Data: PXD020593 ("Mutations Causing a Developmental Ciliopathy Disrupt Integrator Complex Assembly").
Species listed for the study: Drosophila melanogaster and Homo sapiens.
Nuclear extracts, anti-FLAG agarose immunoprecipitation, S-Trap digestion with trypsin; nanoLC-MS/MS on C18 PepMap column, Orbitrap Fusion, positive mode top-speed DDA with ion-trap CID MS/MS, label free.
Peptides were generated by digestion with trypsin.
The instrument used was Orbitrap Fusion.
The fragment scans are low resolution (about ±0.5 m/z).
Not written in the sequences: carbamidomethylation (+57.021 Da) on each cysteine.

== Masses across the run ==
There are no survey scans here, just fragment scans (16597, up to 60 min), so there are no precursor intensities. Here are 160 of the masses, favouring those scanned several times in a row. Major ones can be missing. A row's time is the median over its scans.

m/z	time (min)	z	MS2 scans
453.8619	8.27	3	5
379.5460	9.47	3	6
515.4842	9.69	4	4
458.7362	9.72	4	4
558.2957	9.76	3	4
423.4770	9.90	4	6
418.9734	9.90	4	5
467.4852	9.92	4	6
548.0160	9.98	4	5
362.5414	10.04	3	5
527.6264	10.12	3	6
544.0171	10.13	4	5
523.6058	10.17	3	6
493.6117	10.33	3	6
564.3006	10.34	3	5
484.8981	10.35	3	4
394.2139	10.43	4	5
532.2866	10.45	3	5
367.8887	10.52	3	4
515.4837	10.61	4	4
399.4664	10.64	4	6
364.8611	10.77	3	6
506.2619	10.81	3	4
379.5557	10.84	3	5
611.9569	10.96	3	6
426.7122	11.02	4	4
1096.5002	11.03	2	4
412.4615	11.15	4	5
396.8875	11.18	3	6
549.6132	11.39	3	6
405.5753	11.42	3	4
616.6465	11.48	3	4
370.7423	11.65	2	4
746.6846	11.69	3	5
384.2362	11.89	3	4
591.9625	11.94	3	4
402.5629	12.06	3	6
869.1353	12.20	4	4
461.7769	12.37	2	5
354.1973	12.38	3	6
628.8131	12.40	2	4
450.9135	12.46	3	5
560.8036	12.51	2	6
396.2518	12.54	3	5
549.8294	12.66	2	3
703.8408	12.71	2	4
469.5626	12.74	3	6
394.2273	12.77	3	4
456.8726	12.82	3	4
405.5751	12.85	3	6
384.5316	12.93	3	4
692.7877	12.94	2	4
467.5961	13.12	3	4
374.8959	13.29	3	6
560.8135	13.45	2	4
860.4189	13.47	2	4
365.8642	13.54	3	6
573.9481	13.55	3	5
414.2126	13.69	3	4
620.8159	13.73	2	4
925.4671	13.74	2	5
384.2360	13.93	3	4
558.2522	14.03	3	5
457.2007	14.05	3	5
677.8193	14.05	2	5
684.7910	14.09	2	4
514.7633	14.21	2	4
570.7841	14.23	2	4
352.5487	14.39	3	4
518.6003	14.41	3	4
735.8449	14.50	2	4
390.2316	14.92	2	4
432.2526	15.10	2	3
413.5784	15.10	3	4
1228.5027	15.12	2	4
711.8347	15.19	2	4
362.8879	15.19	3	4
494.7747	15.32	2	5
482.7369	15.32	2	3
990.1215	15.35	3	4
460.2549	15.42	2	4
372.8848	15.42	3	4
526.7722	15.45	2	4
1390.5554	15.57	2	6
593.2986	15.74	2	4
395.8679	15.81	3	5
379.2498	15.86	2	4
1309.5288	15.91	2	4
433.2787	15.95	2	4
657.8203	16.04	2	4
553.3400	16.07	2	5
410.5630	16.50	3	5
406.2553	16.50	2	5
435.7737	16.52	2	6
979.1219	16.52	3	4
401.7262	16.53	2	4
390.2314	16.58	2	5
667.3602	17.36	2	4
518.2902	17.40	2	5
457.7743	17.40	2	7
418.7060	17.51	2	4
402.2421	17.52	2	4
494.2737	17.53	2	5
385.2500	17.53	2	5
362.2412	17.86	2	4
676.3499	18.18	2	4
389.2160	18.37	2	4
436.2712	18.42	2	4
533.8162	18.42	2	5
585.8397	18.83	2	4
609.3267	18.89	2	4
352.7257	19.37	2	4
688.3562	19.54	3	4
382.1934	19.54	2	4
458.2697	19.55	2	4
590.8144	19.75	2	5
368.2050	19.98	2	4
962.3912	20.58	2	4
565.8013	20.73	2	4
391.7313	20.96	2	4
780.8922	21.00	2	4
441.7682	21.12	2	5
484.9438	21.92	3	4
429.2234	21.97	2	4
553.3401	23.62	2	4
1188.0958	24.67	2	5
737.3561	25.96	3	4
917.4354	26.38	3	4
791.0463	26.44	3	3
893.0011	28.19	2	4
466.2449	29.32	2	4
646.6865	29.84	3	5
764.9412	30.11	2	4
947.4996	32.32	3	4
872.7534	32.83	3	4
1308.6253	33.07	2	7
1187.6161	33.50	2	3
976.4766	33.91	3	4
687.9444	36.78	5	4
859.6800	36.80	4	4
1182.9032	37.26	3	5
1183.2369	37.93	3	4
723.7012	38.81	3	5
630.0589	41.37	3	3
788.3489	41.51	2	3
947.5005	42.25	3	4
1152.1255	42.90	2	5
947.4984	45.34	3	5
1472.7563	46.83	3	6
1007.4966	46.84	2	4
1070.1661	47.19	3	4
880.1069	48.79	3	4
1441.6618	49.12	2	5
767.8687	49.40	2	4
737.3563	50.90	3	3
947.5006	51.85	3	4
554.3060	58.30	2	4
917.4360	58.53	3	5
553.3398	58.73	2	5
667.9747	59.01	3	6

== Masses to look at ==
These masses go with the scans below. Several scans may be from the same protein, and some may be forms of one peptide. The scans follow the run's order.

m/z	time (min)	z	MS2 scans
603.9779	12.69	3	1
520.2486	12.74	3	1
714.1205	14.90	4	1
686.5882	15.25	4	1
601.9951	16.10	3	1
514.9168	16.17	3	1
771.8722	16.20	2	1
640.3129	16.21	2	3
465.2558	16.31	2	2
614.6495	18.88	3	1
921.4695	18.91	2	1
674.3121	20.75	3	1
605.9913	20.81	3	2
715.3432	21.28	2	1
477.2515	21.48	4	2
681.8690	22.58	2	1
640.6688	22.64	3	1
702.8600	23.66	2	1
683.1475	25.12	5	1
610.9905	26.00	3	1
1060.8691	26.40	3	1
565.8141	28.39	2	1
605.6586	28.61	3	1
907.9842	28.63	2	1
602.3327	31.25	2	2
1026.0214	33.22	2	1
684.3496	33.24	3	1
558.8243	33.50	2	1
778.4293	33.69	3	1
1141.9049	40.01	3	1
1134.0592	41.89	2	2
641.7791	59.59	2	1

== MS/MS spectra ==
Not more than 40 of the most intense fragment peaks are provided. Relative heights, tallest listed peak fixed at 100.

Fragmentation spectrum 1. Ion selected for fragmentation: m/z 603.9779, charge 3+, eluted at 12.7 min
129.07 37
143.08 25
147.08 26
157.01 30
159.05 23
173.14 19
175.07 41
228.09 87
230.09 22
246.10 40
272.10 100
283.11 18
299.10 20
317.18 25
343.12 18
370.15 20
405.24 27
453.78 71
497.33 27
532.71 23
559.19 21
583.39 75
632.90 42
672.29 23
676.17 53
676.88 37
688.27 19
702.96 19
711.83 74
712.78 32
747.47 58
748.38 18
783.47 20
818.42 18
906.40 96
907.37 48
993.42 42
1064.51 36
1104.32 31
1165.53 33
Top candidate: SSAAAASVTASPHLQQQR
ID confidence: confident
From: Non-specific lethal 1, isoform M (nsl1, E2QD16)
What each peak is: {"559.19": "y_4", "672.29": "y_5", "405.24": "y_6^2", "906.40": "y_7", "453.78": "y_7^2", "993.42": "y_8", "497.33": "y_8^2", "1064.51": "y_9", "532.71": "y_9^2", "1165.53": "y_10", "583.39": "y_10^2", "632.90": "y_11^2", "676.17": "y_12^2", "711.83": "y_13^2", "747.47": "y_14^2", "246.10": "b_3", "317.18": "b_4", "159.05": "b_4^2", "230.09": "b_6^2", "702.96": "y_13-H2O^2", "228.09": "b_3-H2O", "299.10": "b_4-H2O", "370.15": "b_5-H2O", "147.08": "a_2", "157.01": "b_2-H2O or y_1-H2O", "175.07": "y_1 or b_2", "818.42": "y_16^2 or b_17^2", "907.37": "y_7 13C"}

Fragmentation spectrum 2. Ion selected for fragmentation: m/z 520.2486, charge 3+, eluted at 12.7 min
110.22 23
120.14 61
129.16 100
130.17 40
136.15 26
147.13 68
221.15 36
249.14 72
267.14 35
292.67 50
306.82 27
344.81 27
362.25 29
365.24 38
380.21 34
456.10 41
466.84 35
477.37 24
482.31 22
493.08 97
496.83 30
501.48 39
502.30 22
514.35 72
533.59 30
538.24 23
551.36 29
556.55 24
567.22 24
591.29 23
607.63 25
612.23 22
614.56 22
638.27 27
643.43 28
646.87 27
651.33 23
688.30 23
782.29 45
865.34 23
Top candidate: EHLLHM[Oxidation]GSASDFAK
ID confidence: confident
From: FI07225p (Ski6, Q9VK19)
What each peak is: {"147.13": "y_1", "365.24": "y_3", "567.22": "y_5", "638.27": "y_6", "782.29": "y_8", "533.59": "y_10^2", "646.87": "y_12^2", "477.37": "y_13^3", "267.14": "b_2", "380.21": "b_3", "496.83": "b_9^2", "129.16": "y_1-H2O", "249.14": "b_2-H2O", "362.25": "b_3-H2O", "514.35": "precursor-H2O^3", "110.22": "imm(H)", "120.14": "imm(F)"}

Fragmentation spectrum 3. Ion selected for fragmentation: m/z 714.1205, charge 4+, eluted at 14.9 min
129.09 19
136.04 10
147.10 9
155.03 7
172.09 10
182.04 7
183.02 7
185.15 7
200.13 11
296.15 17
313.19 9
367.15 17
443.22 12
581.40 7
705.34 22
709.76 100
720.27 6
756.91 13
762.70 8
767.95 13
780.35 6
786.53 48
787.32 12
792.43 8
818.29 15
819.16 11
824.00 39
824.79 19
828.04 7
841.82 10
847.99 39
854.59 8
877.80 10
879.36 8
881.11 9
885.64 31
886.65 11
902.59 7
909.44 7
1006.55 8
Top candidate: QALALAQQQEHTPLRHEDGVSTPAQK
ID confidence: confident
From: SD04054p (neb, Q960F4)
What each peak is: {"147.10": "y_1", "443.22": "y_4", "902.59": "y_9", "767.95": "y_14^2", "720.27": "y_19^3", "762.70": "y_20^3", "786.53": "y_21^3", "824.00": "y_22^3", "847.99": "y_23^3", "885.64": "y_24^3", "909.44": "y_25^3", "200.13": "b_2", "313.19": "b_3", "129.09": "y_1-H2O", "1006.55": "y_18-H2O^2", "182.04": "b_2-H2O", "183.02": "b_2-NH3", "296.15": "b_3-NH3", "367.15": "b_4-NH3", "172.09": "a_2", "818.29": "y_15^2 or y_22-H2O^3", "709.76": "precursor-H2O^4"}

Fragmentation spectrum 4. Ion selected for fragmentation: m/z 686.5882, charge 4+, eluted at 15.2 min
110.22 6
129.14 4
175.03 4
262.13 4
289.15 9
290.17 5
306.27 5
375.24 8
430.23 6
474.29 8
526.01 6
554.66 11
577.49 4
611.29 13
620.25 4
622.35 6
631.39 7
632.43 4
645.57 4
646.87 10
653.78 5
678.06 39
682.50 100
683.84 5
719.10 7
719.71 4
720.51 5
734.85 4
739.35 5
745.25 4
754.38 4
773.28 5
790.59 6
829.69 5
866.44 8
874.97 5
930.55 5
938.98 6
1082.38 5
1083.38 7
Top candidate: QEQRPWQESHAELEQQQHVISR
ID confidence: confident
From: Non-specific lethal 1, isoform M (nsl1, E2QD16)
What each peak is: {"175.03": "y_1", "262.13": "y_2", "375.24": "y_3", "474.29": "y_4", "611.29": "y_5", "306.27": "y_5^2", "739.35": "y_6", "683.84": "y_11^2", "554.66": "y_14^3", "1082.38": "b_8", "653.78": "b_10^2", "874.97": "b_14^2", "938.98": "b_15^2"}

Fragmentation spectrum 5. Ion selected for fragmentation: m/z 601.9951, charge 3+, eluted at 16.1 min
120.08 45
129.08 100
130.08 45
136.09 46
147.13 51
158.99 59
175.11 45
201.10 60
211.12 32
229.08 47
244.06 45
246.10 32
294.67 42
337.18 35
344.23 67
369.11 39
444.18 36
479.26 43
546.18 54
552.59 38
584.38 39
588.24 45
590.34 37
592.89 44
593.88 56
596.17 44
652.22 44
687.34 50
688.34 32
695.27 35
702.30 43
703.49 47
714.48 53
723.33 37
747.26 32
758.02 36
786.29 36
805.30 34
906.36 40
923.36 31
Top candidate: IDQAREKIYSLTPNR
ID confidence: confident
From: SD01935p (HMS-Beagle\pol, Q95R86)
What each peak is: {"175.11": "y_1", "687.34": "y_6", "546.18": "y_9^2", "229.08": "b_2", "584.38": "b_5", "201.10": "a_2", "596.17": "precursor-H2O^3", "136.09": "imm(Y)"}

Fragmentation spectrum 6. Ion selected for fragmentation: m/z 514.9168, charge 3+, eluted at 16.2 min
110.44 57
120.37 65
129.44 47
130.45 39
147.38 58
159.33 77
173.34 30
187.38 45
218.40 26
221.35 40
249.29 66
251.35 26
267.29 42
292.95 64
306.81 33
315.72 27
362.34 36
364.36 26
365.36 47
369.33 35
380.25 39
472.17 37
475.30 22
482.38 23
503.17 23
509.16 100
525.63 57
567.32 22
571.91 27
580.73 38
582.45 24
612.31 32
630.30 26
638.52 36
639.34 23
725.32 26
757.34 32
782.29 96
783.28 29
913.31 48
Compared with scan 2, this peptide measures about 16.00 Da lighter. Shared peaks include that scan's b_2, b_3, y_1, y_3, y_5 and y_6. Moved by the same mass, divided by the ion's charge: scan 2's y_10^2 to 525.63, y_13^3 to 472.17.
Top candidate: EHLLHMGSASDFAK
ID confidence: confident
From: FI07225p (Ski6, Q9VK19)
What each peak is: {"147.38": "y_1", "218.40": "y_2", "365.36": "y_3", "567.32": "y_5", "638.52": "y_6", "725.32": "y_7", "525.63": "y_10^2", "582.45": "y_11^2", "472.17": "y_13^3", "267.29": "b_2", "380.25": "b_3", "315.72": "b_5^2", "362.34": "b_3-H2O", "475.30": "b_4-H2O", "630.30": "b_5 or y_12-H2O^2", "509.16": "precursor-H2O^3", "110.44": "imm(H)", "120.37": "imm(F)"}

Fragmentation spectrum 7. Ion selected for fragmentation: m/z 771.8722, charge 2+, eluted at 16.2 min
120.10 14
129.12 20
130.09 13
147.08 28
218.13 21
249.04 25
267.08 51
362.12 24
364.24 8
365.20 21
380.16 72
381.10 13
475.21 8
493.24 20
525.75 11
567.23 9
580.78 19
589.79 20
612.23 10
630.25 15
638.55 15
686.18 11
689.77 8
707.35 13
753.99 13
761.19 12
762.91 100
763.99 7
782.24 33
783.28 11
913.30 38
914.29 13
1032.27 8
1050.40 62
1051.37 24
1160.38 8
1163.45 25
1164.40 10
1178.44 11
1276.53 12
Same neutral mass as scan 6, at another charge and at about the same time. Shared peaks include scan 6's b_2, b_3, y_1, y_2, y_3, y_5 and y_10^2.
Top candidate: EHLLHMGSASDFAK
ID confidence: confident
From: FI07225p (Ski6, Q9VK19)
What each peak is: {"147.08": "y_1", "218.13": "y_2", "365.20": "y_3", "567.23": "y_5", "782.24": "y_8", "913.30": "y_9", "1050.40": "y_10", "525.75": "y_10^2", "1163.45": "y_11", "1276.53": "y_12", "267.08": "b_2", "380.16": "b_3", "493.24": "b_4", "630.25": "b_5", "1178.44": "b_11", "589.79": "b_11^2", "129.12": "y_1-H2O", "1032.27": "y_10-H2O", "249.04": "b_2-H2O", "362.12": "b_3-H2O", "475.21": "b_4-H2O", "612.23": "b_5-H2O", "689.77": "b_13-H2O^2", "707.35": "y_7-H2O or y_13^2", "762.91": "precursor-H2O^2", "120.10": "imm(F)", "381.10": "b_3 13C", "783.28": "y_8 13C", "914.29": "y_9 13C", "1051.37": "y_10 13C", "1164.40": "y_11 13C"}

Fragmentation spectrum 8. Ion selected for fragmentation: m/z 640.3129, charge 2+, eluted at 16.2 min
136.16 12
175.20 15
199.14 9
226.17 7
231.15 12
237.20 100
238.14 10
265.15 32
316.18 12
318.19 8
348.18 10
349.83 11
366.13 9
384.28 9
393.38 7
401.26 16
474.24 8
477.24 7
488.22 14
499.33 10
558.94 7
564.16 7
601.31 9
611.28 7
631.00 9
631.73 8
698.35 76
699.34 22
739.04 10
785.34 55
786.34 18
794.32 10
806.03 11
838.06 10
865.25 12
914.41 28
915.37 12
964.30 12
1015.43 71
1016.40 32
Top candidate: TYTESPLSPER
ID confidence: confident
From: Protein asunder (Asun, Q9VEX5)
What each peak is: {"175.20": "y_1", "401.26": "y_3", "488.22": "y_4", "601.31": "y_5", "698.35": "y_6", "349.83": "y_6^2", "785.34": "y_7", "393.38": "y_7^2", "914.41": "y_8", "1015.43": "y_9", "265.15": "b_2", "366.13": "b_3", "499.33": "y_9-H2O^2", "348.18": "b_3-H2O", "477.24": "b_4-H2O", "564.16": "b_5-H2O", "237.20": "a_2", "384.28": "y_7-H2O^2 or y_3-NH3", "136.16": "imm(Y)", "699.34": "y_6 13C", "786.34": "y_7 13C", "915.37": "y_8 13C", "1016.40": "y_9 13C"}

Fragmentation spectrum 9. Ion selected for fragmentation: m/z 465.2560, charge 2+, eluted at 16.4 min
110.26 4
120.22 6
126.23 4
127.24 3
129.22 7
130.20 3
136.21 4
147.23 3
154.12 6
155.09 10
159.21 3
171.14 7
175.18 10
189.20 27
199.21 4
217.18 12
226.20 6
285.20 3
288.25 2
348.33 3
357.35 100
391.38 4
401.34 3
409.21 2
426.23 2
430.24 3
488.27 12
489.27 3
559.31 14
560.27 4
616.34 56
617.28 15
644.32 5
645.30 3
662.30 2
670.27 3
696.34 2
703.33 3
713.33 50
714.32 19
Top candidate: SEPGASLLR
ID confidence: confident
From: Protein asunder (Asun, Q9VEX5)
What each peak is: {"175.18": "y_1", "288.25": "y_2", "401.34": "y_3", "488.27": "y_4", "559.31": "y_5", "616.34": "y_6", "713.33": "y_7", "357.35": "y_7^2", "217.18": "b_2", "696.34": "y_7-NH3", "189.20": "a_2", "489.27": "y_4 13C", "560.27": "y_5 13C", "617.28": "y_6 13C", "714.32": "y_7 13C"}

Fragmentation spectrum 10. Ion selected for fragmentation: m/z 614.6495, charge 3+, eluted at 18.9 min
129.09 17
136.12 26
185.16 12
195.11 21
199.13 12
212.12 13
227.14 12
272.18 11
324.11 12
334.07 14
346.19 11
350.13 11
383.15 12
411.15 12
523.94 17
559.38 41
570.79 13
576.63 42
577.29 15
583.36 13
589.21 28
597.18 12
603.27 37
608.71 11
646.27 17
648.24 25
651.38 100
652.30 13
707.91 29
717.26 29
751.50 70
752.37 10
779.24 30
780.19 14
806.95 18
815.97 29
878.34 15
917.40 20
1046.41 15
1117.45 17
Top candidate: NPESLALAESIKNEGNR
ID confidence: confident
From: LD24721p (Sgt, Q9VJD4)
What each peak is: {"346.19": "y_3", "589.21": "y_5", "717.26": "y_6", "917.40": "y_8", "1046.41": "y_9", "523.94": "y_9^2", "1117.45": "y_10", "559.38": "y_10^2", "651.38": "y_12^2", "707.91": "y_13^2", "751.50": "y_14^2", "815.97": "y_15^2", "576.63": "y_16^3", "212.12": "b_2", "806.95": "y_15-H2O^2", "324.11": "b_3-NH3", "411.15": "b_4-NH3 or y_11^3", "608.71": "precursor-H2O^3"}

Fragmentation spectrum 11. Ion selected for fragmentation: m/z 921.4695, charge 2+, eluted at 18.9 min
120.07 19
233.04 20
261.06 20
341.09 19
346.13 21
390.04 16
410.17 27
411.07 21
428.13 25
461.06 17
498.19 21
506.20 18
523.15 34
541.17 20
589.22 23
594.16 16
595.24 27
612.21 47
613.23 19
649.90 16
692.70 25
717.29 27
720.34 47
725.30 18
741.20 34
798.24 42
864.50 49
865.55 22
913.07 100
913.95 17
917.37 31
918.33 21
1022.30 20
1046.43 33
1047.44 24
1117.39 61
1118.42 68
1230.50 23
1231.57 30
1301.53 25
Same neutral mass as scan 10, at another charge and at about the same time. Recurring here: that scan's y_3, y_5, y_6, y_8, y_9 and y_10.
Top candidate: NPESLALAESIKNEGNR
ID confidence: confident
From: LD24721p (Sgt, Q9VJD4)
What each peak is: {"346.13": "y_3", "589.22": "y_5", "717.29": "y_6", "917.37": "y_8", "1046.43": "y_9", "1117.39": "y_10", "1230.50": "y_11", "1301.53": "y_12", "864.50": "y_16^2", "341.09": "b_3", "428.13": "b_4", "541.17": "b_5", "612.21": "b_6", "725.30": "b_7", "410.17": "b_4-H2O", "523.15": "b_5-H2O", "594.16": "b_6-H2O", "595.24": "b_6-NH3", "613.23": "b_6 13C", "918.33": "y_8 13C", "1047.44": "y_9 13C"}

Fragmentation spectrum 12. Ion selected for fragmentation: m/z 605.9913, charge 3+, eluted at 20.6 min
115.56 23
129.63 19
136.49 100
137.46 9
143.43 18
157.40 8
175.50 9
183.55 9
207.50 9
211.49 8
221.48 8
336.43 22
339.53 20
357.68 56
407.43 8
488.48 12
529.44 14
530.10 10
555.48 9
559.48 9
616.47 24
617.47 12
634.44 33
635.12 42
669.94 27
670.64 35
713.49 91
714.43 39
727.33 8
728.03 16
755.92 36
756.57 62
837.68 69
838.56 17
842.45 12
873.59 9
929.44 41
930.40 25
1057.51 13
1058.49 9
Compared with scan 9, the neutral mass is about 886.45 Da heavier. Shared peaks include that scan's y_4, y_5, y_6, y_7 and y_7^2.
Top candidate: AAYGDAPLKSEPGASLLR
ID confidence: confident
From: Protein asunder (Asun, Q9VEX5)
What each peak is: {"488.48": "y_4", "559.48": "y_5", "616.47": "y_6", "713.49": "y_7", "357.68": "y_7^2", "842.45": "y_8", "929.44": "y_9", "1057.51": "y_10", "529.44": "y_10^2", "634.44": "y_12^2", "669.94": "y_13^2", "727.33": "y_14^2", "755.92": "y_15^2", "837.68": "y_16^2", "617.47": "y_6 13C", "714.43": "y_7 13C", "930.40": "y_9 13C", "1058.49": "y_10 13C"}

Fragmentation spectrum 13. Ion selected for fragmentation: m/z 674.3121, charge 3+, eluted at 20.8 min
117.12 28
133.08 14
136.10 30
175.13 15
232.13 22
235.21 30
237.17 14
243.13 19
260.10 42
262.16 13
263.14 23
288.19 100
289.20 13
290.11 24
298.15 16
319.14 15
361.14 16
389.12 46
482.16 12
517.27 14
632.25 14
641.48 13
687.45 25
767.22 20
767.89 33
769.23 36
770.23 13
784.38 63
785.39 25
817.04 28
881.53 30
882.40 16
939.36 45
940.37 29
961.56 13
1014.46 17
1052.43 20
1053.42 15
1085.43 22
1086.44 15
Top candidate: VCEVCSAYLGIHDNDIR
ID confidence: confident
From: Putative RNA-binding protein Alsin2 (Alsin2, Q9VVI1)
What each peak is: {"175.13": "y_1", "288.19": "y_2", "517.27": "y_4", "632.25": "y_5", "769.23": "y_6", "882.40": "y_7", "939.36": "y_8", "1052.43": "y_9", "687.45": "y_12^2", "767.22": "y_13^2", "817.04": "y_14^2", "881.53": "y_15^2", "961.56": "y_16^2", "641.48": "y_16^3", "260.10": "b_2", "389.12": "b_3", "232.13": "a_2", "361.14": "a_3", "136.10": "imm(Y)", "770.23": "y_6 13C", "940.37": "y_8 13C", "1053.42": "y_9 13C"}

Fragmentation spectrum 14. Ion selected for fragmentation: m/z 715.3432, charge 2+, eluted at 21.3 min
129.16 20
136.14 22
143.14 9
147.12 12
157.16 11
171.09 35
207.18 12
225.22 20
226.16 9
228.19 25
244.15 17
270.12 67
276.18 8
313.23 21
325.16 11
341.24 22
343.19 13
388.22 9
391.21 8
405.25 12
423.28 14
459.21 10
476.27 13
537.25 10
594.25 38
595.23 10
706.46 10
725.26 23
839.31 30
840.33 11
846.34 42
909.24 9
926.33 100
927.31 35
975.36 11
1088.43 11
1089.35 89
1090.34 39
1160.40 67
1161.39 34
Top candidate: LGVAYSNMGNFEK
ID confidence: confident
From: LD24721p (Sgt, Q9VJD4)
What each peak is: {"147.12": "y_1", "276.18": "y_2", "423.28": "y_3", "537.25": "y_4", "594.25": "y_5", "725.26": "y_6", "839.31": "y_7", "926.33": "y_8", "1089.35": "y_9", "1160.40": "y_10", "171.09": "b_2", "270.12": "b_3", "341.24": "b_4", "405.25": "y_3-H2O", "909.24": "y_8-NH3", "143.14": "a_2", "313.23": "a_4", "476.27": "a_5", "706.46": "precursor-H2O^2", "136.14": "imm(Y)", "595.23": "y_5 13C", "840.33": "y_7 13C", "927.31": "y_8 13C", "1090.34": "y_9 13C", "1161.39": "y_10 13C"}

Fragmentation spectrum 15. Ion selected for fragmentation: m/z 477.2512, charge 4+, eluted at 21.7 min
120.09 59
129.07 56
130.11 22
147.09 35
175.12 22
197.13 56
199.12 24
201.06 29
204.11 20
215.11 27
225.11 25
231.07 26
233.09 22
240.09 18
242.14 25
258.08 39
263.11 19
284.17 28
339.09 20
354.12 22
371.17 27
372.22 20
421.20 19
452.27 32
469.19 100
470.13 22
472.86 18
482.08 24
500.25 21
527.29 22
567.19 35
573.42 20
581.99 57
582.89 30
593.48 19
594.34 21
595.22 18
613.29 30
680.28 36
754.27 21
Top candidate: ELEQLIQLNATTMHHK
ID confidence: confident
From: Protein asunder (Asun, Q9VEX5)
What each peak is: {"147.09": "y_1", "284.17": "y_2", "421.20": "y_3", "754.27": "y_6", "500.25": "b_4", "613.29": "b_5", "129.07": "y_1-H2O", "225.11": "b_2-H2O", "354.12": "b_3-H2O", "215.11": "a_2", "472.86": "precursor-H2O^4"}

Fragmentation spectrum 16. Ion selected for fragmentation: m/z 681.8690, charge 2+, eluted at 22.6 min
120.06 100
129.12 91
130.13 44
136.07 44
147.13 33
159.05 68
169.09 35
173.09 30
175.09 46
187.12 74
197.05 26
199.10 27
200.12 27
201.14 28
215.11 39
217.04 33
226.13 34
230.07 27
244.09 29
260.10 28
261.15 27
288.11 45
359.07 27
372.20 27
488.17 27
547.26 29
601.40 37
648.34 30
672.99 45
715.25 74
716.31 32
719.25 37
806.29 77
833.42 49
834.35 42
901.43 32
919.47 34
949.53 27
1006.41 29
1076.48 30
Top candidate: LTDTVTMLVQNK
ID confidence: confident
From: Discs large 5, isoform A (Dlg5, Q9VKG8)
What each peak is: {"147.13": "y_1", "488.17": "y_4", "601.40": "y_5", "833.42": "y_7", "215.11": "b_2", "129.12": "y_1-H2O", "244.09": "y_2-NH3", "372.20": "y_3-NH3", "197.05": "b_2-H2O", "187.12": "a_2", "672.99": "precursor-H2O^2"}

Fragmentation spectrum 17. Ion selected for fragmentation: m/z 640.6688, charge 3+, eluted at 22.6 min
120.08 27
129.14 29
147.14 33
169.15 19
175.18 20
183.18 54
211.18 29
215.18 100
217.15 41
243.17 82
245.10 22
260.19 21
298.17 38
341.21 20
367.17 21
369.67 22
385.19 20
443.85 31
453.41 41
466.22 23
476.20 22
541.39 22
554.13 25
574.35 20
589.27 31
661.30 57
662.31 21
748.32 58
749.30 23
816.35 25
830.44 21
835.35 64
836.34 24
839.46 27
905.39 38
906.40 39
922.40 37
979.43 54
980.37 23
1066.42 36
Top candidate: LEPISSVGASGSSSSNSLLK
ID confidence: confident
From: Protein asunder (Asun, Q9VEX5)
What each peak is: {"147.14": "y_1", "260.19": "y_2", "574.35": "y_5", "661.30": "y_6", "748.32": "y_7", "835.35": "y_8", "922.40": "y_9", "979.43": "y_10", "1066.42": "y_11", "839.46": "y_18^2", "243.17": "b_2", "905.39": "y_9-NH3", "830.44": "y_18-H2O^2", "215.18": "a_2", "662.31": "y_6 13C", "749.30": "y_7 13C", "980.37": "y_10 13C"}

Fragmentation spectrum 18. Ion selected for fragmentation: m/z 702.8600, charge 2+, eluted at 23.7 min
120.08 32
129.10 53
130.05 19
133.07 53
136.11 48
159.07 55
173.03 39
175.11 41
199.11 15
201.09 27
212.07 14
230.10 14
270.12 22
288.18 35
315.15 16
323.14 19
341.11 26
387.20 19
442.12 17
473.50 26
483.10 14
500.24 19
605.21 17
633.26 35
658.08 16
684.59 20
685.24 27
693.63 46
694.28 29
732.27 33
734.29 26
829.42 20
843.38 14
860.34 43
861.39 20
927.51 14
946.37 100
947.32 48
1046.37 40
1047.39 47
Top candidate: QTQTPDEFGLLR
ID confidence: confident
From: SD04054p (neb, Q960F4)
What each peak is: {"175.11": "y_1", "288.18": "y_2", "605.21": "y_5", "734.29": "y_6", "946.37": "y_8", "1047.39": "y_9", "230.10": "b_2", "270.12": "y_2-H2O", "212.07": "b_2-H2O", "341.11": "b_3-NH3", "442.12": "b_4-NH3", "693.63": "precursor-H2O^2", "120.08": "imm(F)"}

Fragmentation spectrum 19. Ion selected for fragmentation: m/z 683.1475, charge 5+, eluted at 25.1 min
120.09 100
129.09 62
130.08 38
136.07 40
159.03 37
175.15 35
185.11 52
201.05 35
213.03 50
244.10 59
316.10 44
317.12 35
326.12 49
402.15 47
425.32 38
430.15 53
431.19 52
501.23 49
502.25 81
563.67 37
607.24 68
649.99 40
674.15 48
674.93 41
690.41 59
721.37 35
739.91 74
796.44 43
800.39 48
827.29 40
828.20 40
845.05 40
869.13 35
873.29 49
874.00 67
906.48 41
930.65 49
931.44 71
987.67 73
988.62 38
Top candidate: GRLPGGSSSSQPDIVLDGPLVALQHCSIEHER
ID confidence: probable
From: SD04054p (neb, Q960F4)
What each peak is: {"175.15": "y_1", "931.44": "y_16^2", "987.67": "y_17^2", "800.39": "y_21^3"}

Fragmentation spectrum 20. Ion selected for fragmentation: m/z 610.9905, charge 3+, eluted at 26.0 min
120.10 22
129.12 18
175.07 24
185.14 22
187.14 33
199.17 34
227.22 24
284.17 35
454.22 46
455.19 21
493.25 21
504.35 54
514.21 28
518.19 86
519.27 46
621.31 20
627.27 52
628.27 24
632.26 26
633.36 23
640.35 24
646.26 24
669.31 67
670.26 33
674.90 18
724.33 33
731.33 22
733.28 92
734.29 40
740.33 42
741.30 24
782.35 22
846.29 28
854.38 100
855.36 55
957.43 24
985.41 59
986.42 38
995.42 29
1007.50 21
Top candidate: LREDLINMLSQPM[Oxidation]VR
ID confidence: confident
From: LD24721p (Sgt, Q9VJD4)
What each peak is: {"175.07": "y_1", "518.19": "y_4", "646.26": "y_5", "733.28": "y_6", "846.29": "y_7", "514.21": "b_4", "627.27": "b_5", "740.33": "b_6", "854.38": "b_7", "985.41": "b_8", "493.25": "b_8^2", "734.29": "y_6 13C", "741.30": "b_6 13C", "855.36": "b_7 13C", "986.42": "b_8 13C"}

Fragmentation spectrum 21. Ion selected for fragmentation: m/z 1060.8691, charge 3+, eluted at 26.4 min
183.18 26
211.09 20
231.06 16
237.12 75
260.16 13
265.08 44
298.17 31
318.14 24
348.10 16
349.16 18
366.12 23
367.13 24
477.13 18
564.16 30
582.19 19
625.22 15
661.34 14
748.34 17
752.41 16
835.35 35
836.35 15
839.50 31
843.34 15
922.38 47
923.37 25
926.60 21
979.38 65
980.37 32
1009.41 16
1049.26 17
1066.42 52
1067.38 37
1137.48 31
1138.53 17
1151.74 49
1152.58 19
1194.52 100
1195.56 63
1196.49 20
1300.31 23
Relative to scan 17, the neutral mass is about 1260.60 Da heavier. Recurring here: scan 17's y_2, y_6, y_7, y_8, y_9, y_10, y_11 and y_18^2.
Top candidate: TYTESPLSPERLEPISSVGASGSSSSNSLLK
ID confidence: confident
From: Protein asunder (Asun, Q9VEX5)
What each peak is: {"260.16": "y_2", "231.06": "y_4^2", "661.34": "y_6", "748.34": "y_7", "835.35": "y_8", "922.38": "y_9", "979.38": "y_10", "1066.42": "y_11", "1137.48": "y_12", "1194.52": "y_13", "839.50": "y_18^2", "1151.74": "y_23^2", "1300.31": "y_26^2", "265.08": "b_2", "366.12": "b_3", "582.19": "b_5", "752.41": "b_13^2", "348.10": "b_3-H2O", "477.13": "b_4-H2O", "564.16": "b_5-H2O", "237.12": "a_2", "836.35": "y_8 13C", "923.37": "y_9 13C", "980.37": "y_10 13C", "1067.38": "y_11 13C", "1138.53": "y_12 13C", "1195.56": "y_13 13C"}

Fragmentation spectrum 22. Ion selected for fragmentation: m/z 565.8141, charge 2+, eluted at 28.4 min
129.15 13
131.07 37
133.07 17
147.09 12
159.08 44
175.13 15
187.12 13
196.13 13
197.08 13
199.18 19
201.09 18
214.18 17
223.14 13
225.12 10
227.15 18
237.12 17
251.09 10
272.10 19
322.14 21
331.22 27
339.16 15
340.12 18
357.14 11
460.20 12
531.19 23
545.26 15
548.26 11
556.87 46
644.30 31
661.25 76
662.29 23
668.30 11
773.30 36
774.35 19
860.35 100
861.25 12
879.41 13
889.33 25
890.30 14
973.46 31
Top candidate: QLDLPLEFR
ID confidence: confident
From: SD04054p (neb, Q960F4)
What each peak is: {"175.13": "y_1", "322.14": "y_2", "661.25": "y_5", "331.22": "y_5^2", "774.35": "y_6", "889.33": "y_7", "357.14": "b_3", "644.30": "y_5-NH3", "225.12": "b_2-NH3", "339.16": "b_3-H2O", "340.12": "b_3-NH3", "214.18": "a_2", "556.87": "precursor-H2O^2", "890.30": "y_7 13C"}

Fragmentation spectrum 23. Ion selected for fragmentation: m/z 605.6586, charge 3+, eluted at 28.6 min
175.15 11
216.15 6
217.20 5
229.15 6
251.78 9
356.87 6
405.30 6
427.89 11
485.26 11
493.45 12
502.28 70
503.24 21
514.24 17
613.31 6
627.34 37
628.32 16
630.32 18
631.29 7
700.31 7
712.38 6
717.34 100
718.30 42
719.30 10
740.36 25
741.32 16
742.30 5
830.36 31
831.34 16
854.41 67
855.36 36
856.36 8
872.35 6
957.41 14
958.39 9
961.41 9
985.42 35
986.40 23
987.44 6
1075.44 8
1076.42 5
Relative to scan 20, the neutral mass is about 16.00 Da lighter. The peaks in common include that scan's b_4, b_5, b_6, b_7, b_8, b_8^2 and y_1. Shifted by that mass: scan 20's y_4 to 502.28, y_5 to 630.32, y_6 to 717.34, y_7 to 830.36.
Top candidate: LREDLINMLSQPMVR
ID confidence: confident
From: LD24721p (Sgt, Q9VJD4)
What each peak is: {"175.15": "y_1", "405.30": "y_3", "502.28": "y_4", "251.78": "y_4^2", "630.32": "y_5", "717.34": "y_6", "830.36": "y_7", "961.41": "y_8", "1075.44": "y_9", "514.24": "b_4", "627.34": "b_5", "740.36": "b_6", "854.41": "b_7", "427.89": "b_7^2", "985.42": "b_8", "493.45": "b_8^2", "485.26": "y_4-NH3", "613.31": "y_5-NH3", "712.38": "a_6", "503.24": "y_4 13C", "628.32": "b_5 13C", "631.29": "y_5 13C", "718.30": "y_6 13C", "831.34": "y_7 13C", "855.36": "b_7 13C", "986.40": "b_8 13C", "1076.42": "y_9 13C"}

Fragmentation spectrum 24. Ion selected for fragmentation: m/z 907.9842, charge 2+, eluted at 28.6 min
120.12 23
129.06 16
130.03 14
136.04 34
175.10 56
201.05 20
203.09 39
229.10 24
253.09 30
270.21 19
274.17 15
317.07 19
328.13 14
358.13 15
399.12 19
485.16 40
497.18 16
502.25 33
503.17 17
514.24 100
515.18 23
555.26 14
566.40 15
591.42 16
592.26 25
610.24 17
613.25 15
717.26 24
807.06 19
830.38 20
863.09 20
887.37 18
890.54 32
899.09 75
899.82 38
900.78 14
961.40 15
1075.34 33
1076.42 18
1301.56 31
Same neutral mass as scan 23, at another charge and at about the same time. Recurring here: scan 23's b_4, y_1, y_4, y_6, y_7, y_8 and y_9.
Top candidate: LREDLINMLSQPMVR
ID confidence: confident
From: LD24721p (Sgt, Q9VJD4)
What each peak is: {"175.10": "y_1", "274.17": "y_2", "502.25": "y_4", "717.26": "y_6", "830.38": "y_7", "961.40": "y_8", "1075.34": "y_9", "1301.56": "y_11", "270.21": "b_2", "399.12": "b_3", "514.24": "b_4", "485.16": "y_4-NH3", "613.25": "y_5-NH3", "253.09": "b_2-NH3", "497.18": "b_4-NH3", "610.24": "b_5-NH3", "899.09": "precursor-H2O^2", "899.82": "precursor-NH3^2", "515.18": "b_4 13C", "1076.42": "y_9 13C"}

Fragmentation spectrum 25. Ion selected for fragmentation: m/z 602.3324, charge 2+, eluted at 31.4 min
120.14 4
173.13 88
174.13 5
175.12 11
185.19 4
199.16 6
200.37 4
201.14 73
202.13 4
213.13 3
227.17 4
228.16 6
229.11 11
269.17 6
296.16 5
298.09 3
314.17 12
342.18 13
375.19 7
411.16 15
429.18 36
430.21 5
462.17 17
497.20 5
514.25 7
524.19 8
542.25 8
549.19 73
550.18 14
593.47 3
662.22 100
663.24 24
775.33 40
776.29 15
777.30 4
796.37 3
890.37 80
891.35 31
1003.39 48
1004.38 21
Top candidate: SLLDIISSAER
ID confidence: confident
From: Protein asunder (Asun, Q9VEX5)
What each peak is: {"175.12": "y_1", "375.19": "y_3", "462.17": "y_4", "549.19": "y_5", "662.22": "y_6", "775.33": "y_7", "890.37": "y_8", "1003.39": "y_9", "201.14": "b_2", "314.17": "b_3", "429.18": "b_4", "542.25": "b_5", "296.16": "b_3-H2O", "411.16": "b_4-H2O", "524.19": "b_5-H2O", "173.13": "a_2", "514.25": "a_5", "593.47": "precursor-H2O^2", "430.21": "b_4 13C", "550.18": "y_5 13C", "663.24": "y_6 13C", "776.29": "y_7 13C", "891.35": "y_8 13C", "1004.38": "y_9 13C"}

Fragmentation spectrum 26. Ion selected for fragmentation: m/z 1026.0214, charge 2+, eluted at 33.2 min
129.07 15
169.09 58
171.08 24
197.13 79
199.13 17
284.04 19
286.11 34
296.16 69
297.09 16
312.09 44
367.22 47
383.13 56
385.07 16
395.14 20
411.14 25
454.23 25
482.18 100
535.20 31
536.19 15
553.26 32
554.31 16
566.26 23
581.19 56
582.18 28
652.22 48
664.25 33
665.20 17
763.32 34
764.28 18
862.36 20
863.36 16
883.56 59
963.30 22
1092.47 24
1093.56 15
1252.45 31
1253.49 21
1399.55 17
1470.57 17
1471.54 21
Top candidate: VADPVVAFCETVVETSSLK
ID confidence: confident
From: 116 kDa U5 small nuclear ribonucleoprotein component (Dmel\CG4849, Q9VAX8)
What each peak is: {"535.20": "y_5", "664.25": "y_6", "763.32": "y_7", "862.36": "y_8", "963.30": "y_9", "1092.47": "y_10", "1252.45": "y_11", "1399.55": "y_12", "1470.57": "y_13", "883.56": "y_16^2", "171.08": "b_2", "286.11": "b_3", "383.13": "b_4", "482.18": "b_5", "581.19": "b_6", "652.22": "b_7", "129.07": "y_1-H2O", "454.23": "a_5", "553.26": "a_6", "582.18": "b_6 13C", "665.20": "y_6 13C", "764.28": "y_7 13C", "1093.56": "y_10 13C", "1253.49": "y_11 13C"}

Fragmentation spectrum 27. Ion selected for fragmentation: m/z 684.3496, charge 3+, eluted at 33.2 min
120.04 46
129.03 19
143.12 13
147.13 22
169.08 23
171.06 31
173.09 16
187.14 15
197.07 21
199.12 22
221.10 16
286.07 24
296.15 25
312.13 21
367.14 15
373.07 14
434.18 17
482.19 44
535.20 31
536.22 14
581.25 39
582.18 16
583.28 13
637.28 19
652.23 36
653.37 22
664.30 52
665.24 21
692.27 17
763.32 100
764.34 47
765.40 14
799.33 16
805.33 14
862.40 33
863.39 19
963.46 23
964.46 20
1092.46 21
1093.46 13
The same neutral mass as scan 26, at another charge and at about the same time. Shared peaks include scan 26's b_6, b_7, y_5, y_6, y_7, y_8, y_9 and y_10.
Top candidate: VADPVVAFCETVVETSSLK
ID confidence: confident
From: 116 kDa U5 small nuclear ribonucleoprotein component (Dmel\CG4849, Q9VAX8)
What each peak is: {"147.13": "y_1", "434.18": "y_4", "535.20": "y_5", "664.30": "y_6", "763.32": "y_7", "862.40": "y_8", "963.46": "y_9", "1092.46": "y_10", "171.06": "b_2", "286.07": "b_3", "581.25": "b_6", "652.23": "b_7", "799.33": "b_8", "129.03": "y_1-H2O", "143.12": "a_2", "482.19": "b_5 or y_9^2", "120.04": "imm(F)", "536.22": "y_5 13C", "582.18": "b_6 13C", "665.24": "y_6 13C", "764.34": "y_7 13C", "863.39": "y_8 13C", "1093.46": "y_10 13C"}

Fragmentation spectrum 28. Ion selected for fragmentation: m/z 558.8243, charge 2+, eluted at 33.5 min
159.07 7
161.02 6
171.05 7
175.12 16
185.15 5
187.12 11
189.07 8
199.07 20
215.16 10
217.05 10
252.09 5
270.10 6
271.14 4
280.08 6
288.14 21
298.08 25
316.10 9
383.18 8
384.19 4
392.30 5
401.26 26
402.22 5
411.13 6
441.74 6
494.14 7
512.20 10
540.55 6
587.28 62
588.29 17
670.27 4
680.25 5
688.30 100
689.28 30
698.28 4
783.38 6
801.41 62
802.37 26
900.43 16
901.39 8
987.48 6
Top candidate: ESVLTWLLR
ID confidence: confident
From: SD04054p (neb, Q960F4)
What each peak is: {"175.12": "y_1", "401.26": "y_3", "587.28": "y_4", "688.30": "y_5", "801.41": "y_6", "900.43": "y_7", "987.48": "y_8", "217.05": "b_2", "316.10": "b_3", "270.10": "y_2-H2O", "383.18": "y_3-H2O", "670.27": "y_5-H2O", "783.38": "y_6-H2O", "392.30": "y_6-H2O^2", "441.74": "y_7-H2O^2", "199.07": "b_2-H2O", "298.08": "b_3-H2O", "411.13": "b_4-H2O", "512.20": "b_5-H2O", "698.28": "b_6-H2O", "189.07": "a_2", "288.14": "y_2 or a_3", "159.07": "imm(W)", "402.22": "y_3 13C", "588.29": "y_4 13C", "689.28": "y_5 13C", "802.37": "y_6 13C", "901.39": "y_7 13C"}

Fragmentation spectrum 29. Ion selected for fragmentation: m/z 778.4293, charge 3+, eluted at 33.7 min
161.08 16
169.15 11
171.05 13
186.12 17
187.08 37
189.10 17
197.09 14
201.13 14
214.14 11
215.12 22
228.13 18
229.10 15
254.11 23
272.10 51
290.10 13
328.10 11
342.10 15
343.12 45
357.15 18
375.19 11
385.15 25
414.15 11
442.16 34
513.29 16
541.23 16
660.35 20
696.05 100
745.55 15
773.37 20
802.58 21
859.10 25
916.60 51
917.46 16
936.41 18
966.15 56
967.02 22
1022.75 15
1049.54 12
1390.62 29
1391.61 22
Top candidate: TSTIVDINVPEDLYIFRPLK
ID confidence: confident
From: 116 kDa U5 small nuclear ribonucleoprotein component (Dmel\CG4849, Q9VAX8)
What each peak is: {"357.15": "y_3", "513.29": "y_4", "660.35": "y_5", "773.37": "y_6", "936.41": "y_7", "1049.54": "y_8", "1390.62": "y_11", "696.05": "y_11^2", "745.55": "y_12^2", "802.58": "y_13^2", "859.10": "y_14^2", "916.60": "y_15^2", "966.15": "y_16^2", "1022.75": "y_17^2", "189.10": "b_2", "290.10": "b_3", "171.05": "b_2-H2O", "272.10": "b_3-H2O", "385.15": "b_4-H2O", "161.08": "a_2", "1391.61": "y_11 13C"}

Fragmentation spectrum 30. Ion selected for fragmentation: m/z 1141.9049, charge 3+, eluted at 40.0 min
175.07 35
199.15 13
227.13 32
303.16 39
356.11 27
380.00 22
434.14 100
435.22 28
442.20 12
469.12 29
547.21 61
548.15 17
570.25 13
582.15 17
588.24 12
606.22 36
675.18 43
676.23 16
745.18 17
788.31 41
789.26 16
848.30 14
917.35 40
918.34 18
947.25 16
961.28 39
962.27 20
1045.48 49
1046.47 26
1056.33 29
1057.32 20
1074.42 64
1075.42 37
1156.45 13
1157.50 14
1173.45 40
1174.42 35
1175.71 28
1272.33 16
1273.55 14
Top candidate: LLTYDPEEIPESQSSFTTLVQQELQIMQR
ID confidence: confident
From: SD04054p (neb, Q960F4)
What each peak is: {"175.07": "y_1", "303.16": "y_2", "434.14": "y_3", "547.21": "y_4", "675.18": "y_5", "788.31": "y_6", "917.35": "y_7", "1045.48": "y_8", "1173.45": "y_9", "1175.71": "y_20^2", "227.13": "b_2", "606.22": "b_5", "961.28": "b_8", "1074.42": "b_9", "1156.45": "y_9-NH3", "588.24": "b_5-H2O", "199.15": "a_2", "435.22": "y_3 13C", "548.15": "y_4 13C", "676.23": "y_5 13C", "789.26": "y_6 13C", "918.34": "y_7 13C", "962.27": "b_8 13C", "1075.42": "b_9 13C", "1174.42": "y_9 13C"}

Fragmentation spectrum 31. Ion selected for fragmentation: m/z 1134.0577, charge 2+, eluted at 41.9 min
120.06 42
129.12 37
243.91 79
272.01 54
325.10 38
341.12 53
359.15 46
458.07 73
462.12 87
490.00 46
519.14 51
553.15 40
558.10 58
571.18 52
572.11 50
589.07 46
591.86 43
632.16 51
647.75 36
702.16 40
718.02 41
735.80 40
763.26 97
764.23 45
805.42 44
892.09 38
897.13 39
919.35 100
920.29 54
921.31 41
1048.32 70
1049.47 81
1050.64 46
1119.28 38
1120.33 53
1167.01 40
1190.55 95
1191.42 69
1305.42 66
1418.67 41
Top candidate: MSDGVVLFIDAAEGVMLNTER
ID confidence: confident
From: 116 kDa U5 small nuclear ribonucleoprotein component (Dmel\CG4849, Q9VAX8)
What each peak is: {"519.14": "y_4", "632.16": "y_5", "763.26": "y_6", "919.35": "y_8", "1048.32": "y_9", "1119.28": "y_10", "1190.55": "y_11", "1305.42": "y_12", "1418.67": "y_13", "490.00": "b_5", "589.07": "b_6", "702.16": "b_7", "571.18": "b_6-H2O", "120.06": "imm(F)", "764.23": "y_6 13C", "920.29": "y_8 13C", "1191.42": "y_11 13C"}

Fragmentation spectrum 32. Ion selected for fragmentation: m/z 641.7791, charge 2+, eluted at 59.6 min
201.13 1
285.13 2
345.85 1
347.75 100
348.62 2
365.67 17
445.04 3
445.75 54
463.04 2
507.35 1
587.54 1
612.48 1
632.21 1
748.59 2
Top candidate: unassigned

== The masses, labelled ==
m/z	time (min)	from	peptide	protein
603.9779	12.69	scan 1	SSAAAASVTASPHLQQQR	nsl1
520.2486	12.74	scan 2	EHLLHM[Oxidation]GSASDFAK	Ski6
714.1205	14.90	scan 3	QALALAQQQEHTPLRHEDGVSTPAQK	neb
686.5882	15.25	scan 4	QEQRPWQESHAELEQQQHVISR	nsl1
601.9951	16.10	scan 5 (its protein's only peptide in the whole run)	IDQAREKIYSLTPNR	HMS-Beagle\pol (rests on one peptide)
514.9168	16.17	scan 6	EHLLHMGSASDFAK	Ski6
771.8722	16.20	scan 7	EHLLHMGSASDFAK	Ski6
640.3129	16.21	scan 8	TYTESPLSPER	Asun
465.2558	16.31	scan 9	SEPGASLLR	Asun
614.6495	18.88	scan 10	NPESLALAESIKNEGNR	Sgt
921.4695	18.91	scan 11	NPESLALAESIKNEGNR	Sgt
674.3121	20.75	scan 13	VCEVCSAYLGIHDNDIR	Alsin2
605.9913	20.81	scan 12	AAYGDAPLKSEPGASLLR	Asun
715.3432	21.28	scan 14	LGVAYSNMGNFEK	Sgt
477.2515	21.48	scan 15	ELEQLIQLNATTMHHK	Asun
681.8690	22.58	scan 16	LTDTVTMLVQNK	Dlg5
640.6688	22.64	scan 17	LEPISSVGASGSSSSNSLLK	Asun
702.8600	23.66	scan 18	QTQTPDEFGLLR	neb
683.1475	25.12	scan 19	GRLPGGSSSSQPDIVLDGPLVALQHCSIEHER	neb
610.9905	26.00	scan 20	LREDLINMLSQPM[Oxidation]VR	Sgt
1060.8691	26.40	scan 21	TYTESPLSPERLEPISSVGASGSSSSNSLLK	Asun
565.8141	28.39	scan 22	QLDLPLEFR	neb
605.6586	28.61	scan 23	LREDLINMLSQPMVR	Sgt
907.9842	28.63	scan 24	LREDLINMLSQPMVR	Sgt
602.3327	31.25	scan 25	SLLDIISSAER	Asun
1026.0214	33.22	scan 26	VADPVVAFCETVVETSSLK	116 kDa U5 small nuclear ribonucleoprotein component (Q9VAX8)
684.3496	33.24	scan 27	VADPVVAFCETVVETSSLK	116 kDa U5 small nuclear ribonucleoprotein component (Q9VAX8)
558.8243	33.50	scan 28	ESVLTWLLR	neb
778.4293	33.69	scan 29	TSTIVDINVPEDLYIFRPLK	116 kDa U5 small nuclear ribonucleoprotein component (Q9VAX8)
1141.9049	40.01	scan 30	LLTYDPEEIPESQSSFTTLVQQELQIMQR	neb
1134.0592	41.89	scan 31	MSDGVVLFIDAAEGVMLNTER	116 kDa U5 small nuclear ribonucleoprotein component (Q9VAX8)
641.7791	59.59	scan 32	unassigned	-

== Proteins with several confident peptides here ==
- Scans 1 and 4: 2 peptides of Non-specific lethal 1, isoform M (nsl1, E2QD16). These scans cover residues 58-75 and 385-406 of its 1570 residues.
- Scans 3, 18, 19, 22, 28 and 30: 6 peptides of SD04054p (neb, Q960F4). These scans cover residues 364-372, 555-586, 714-739, 774-794 and 914-942 of its 1013 residues.
- Scans 8, 9, 12, 15, 17, 21 and 25: 7 peptides of Protein asunder (Asun, Q9VEX5). These scans cover residues 540-555, 566-614 and 627-637 of its 689 residues.
- Scans 10, 11, 14, 20, 23 and 24: 3 peptides of LD24721p (Sgt, Q9VJD4). These scans cover residues 109-125, 190-202 and 240-254 of its 331 residues.
- Scans 26, 27, 29 and 31: 3 peptides of 116 kDa U5 small nuclear ribonucleoprotein component (Dmel\CG4849, Q9VAX8). These scans cover residues 223-243, 565-584 and 658-676 of its 975 residues.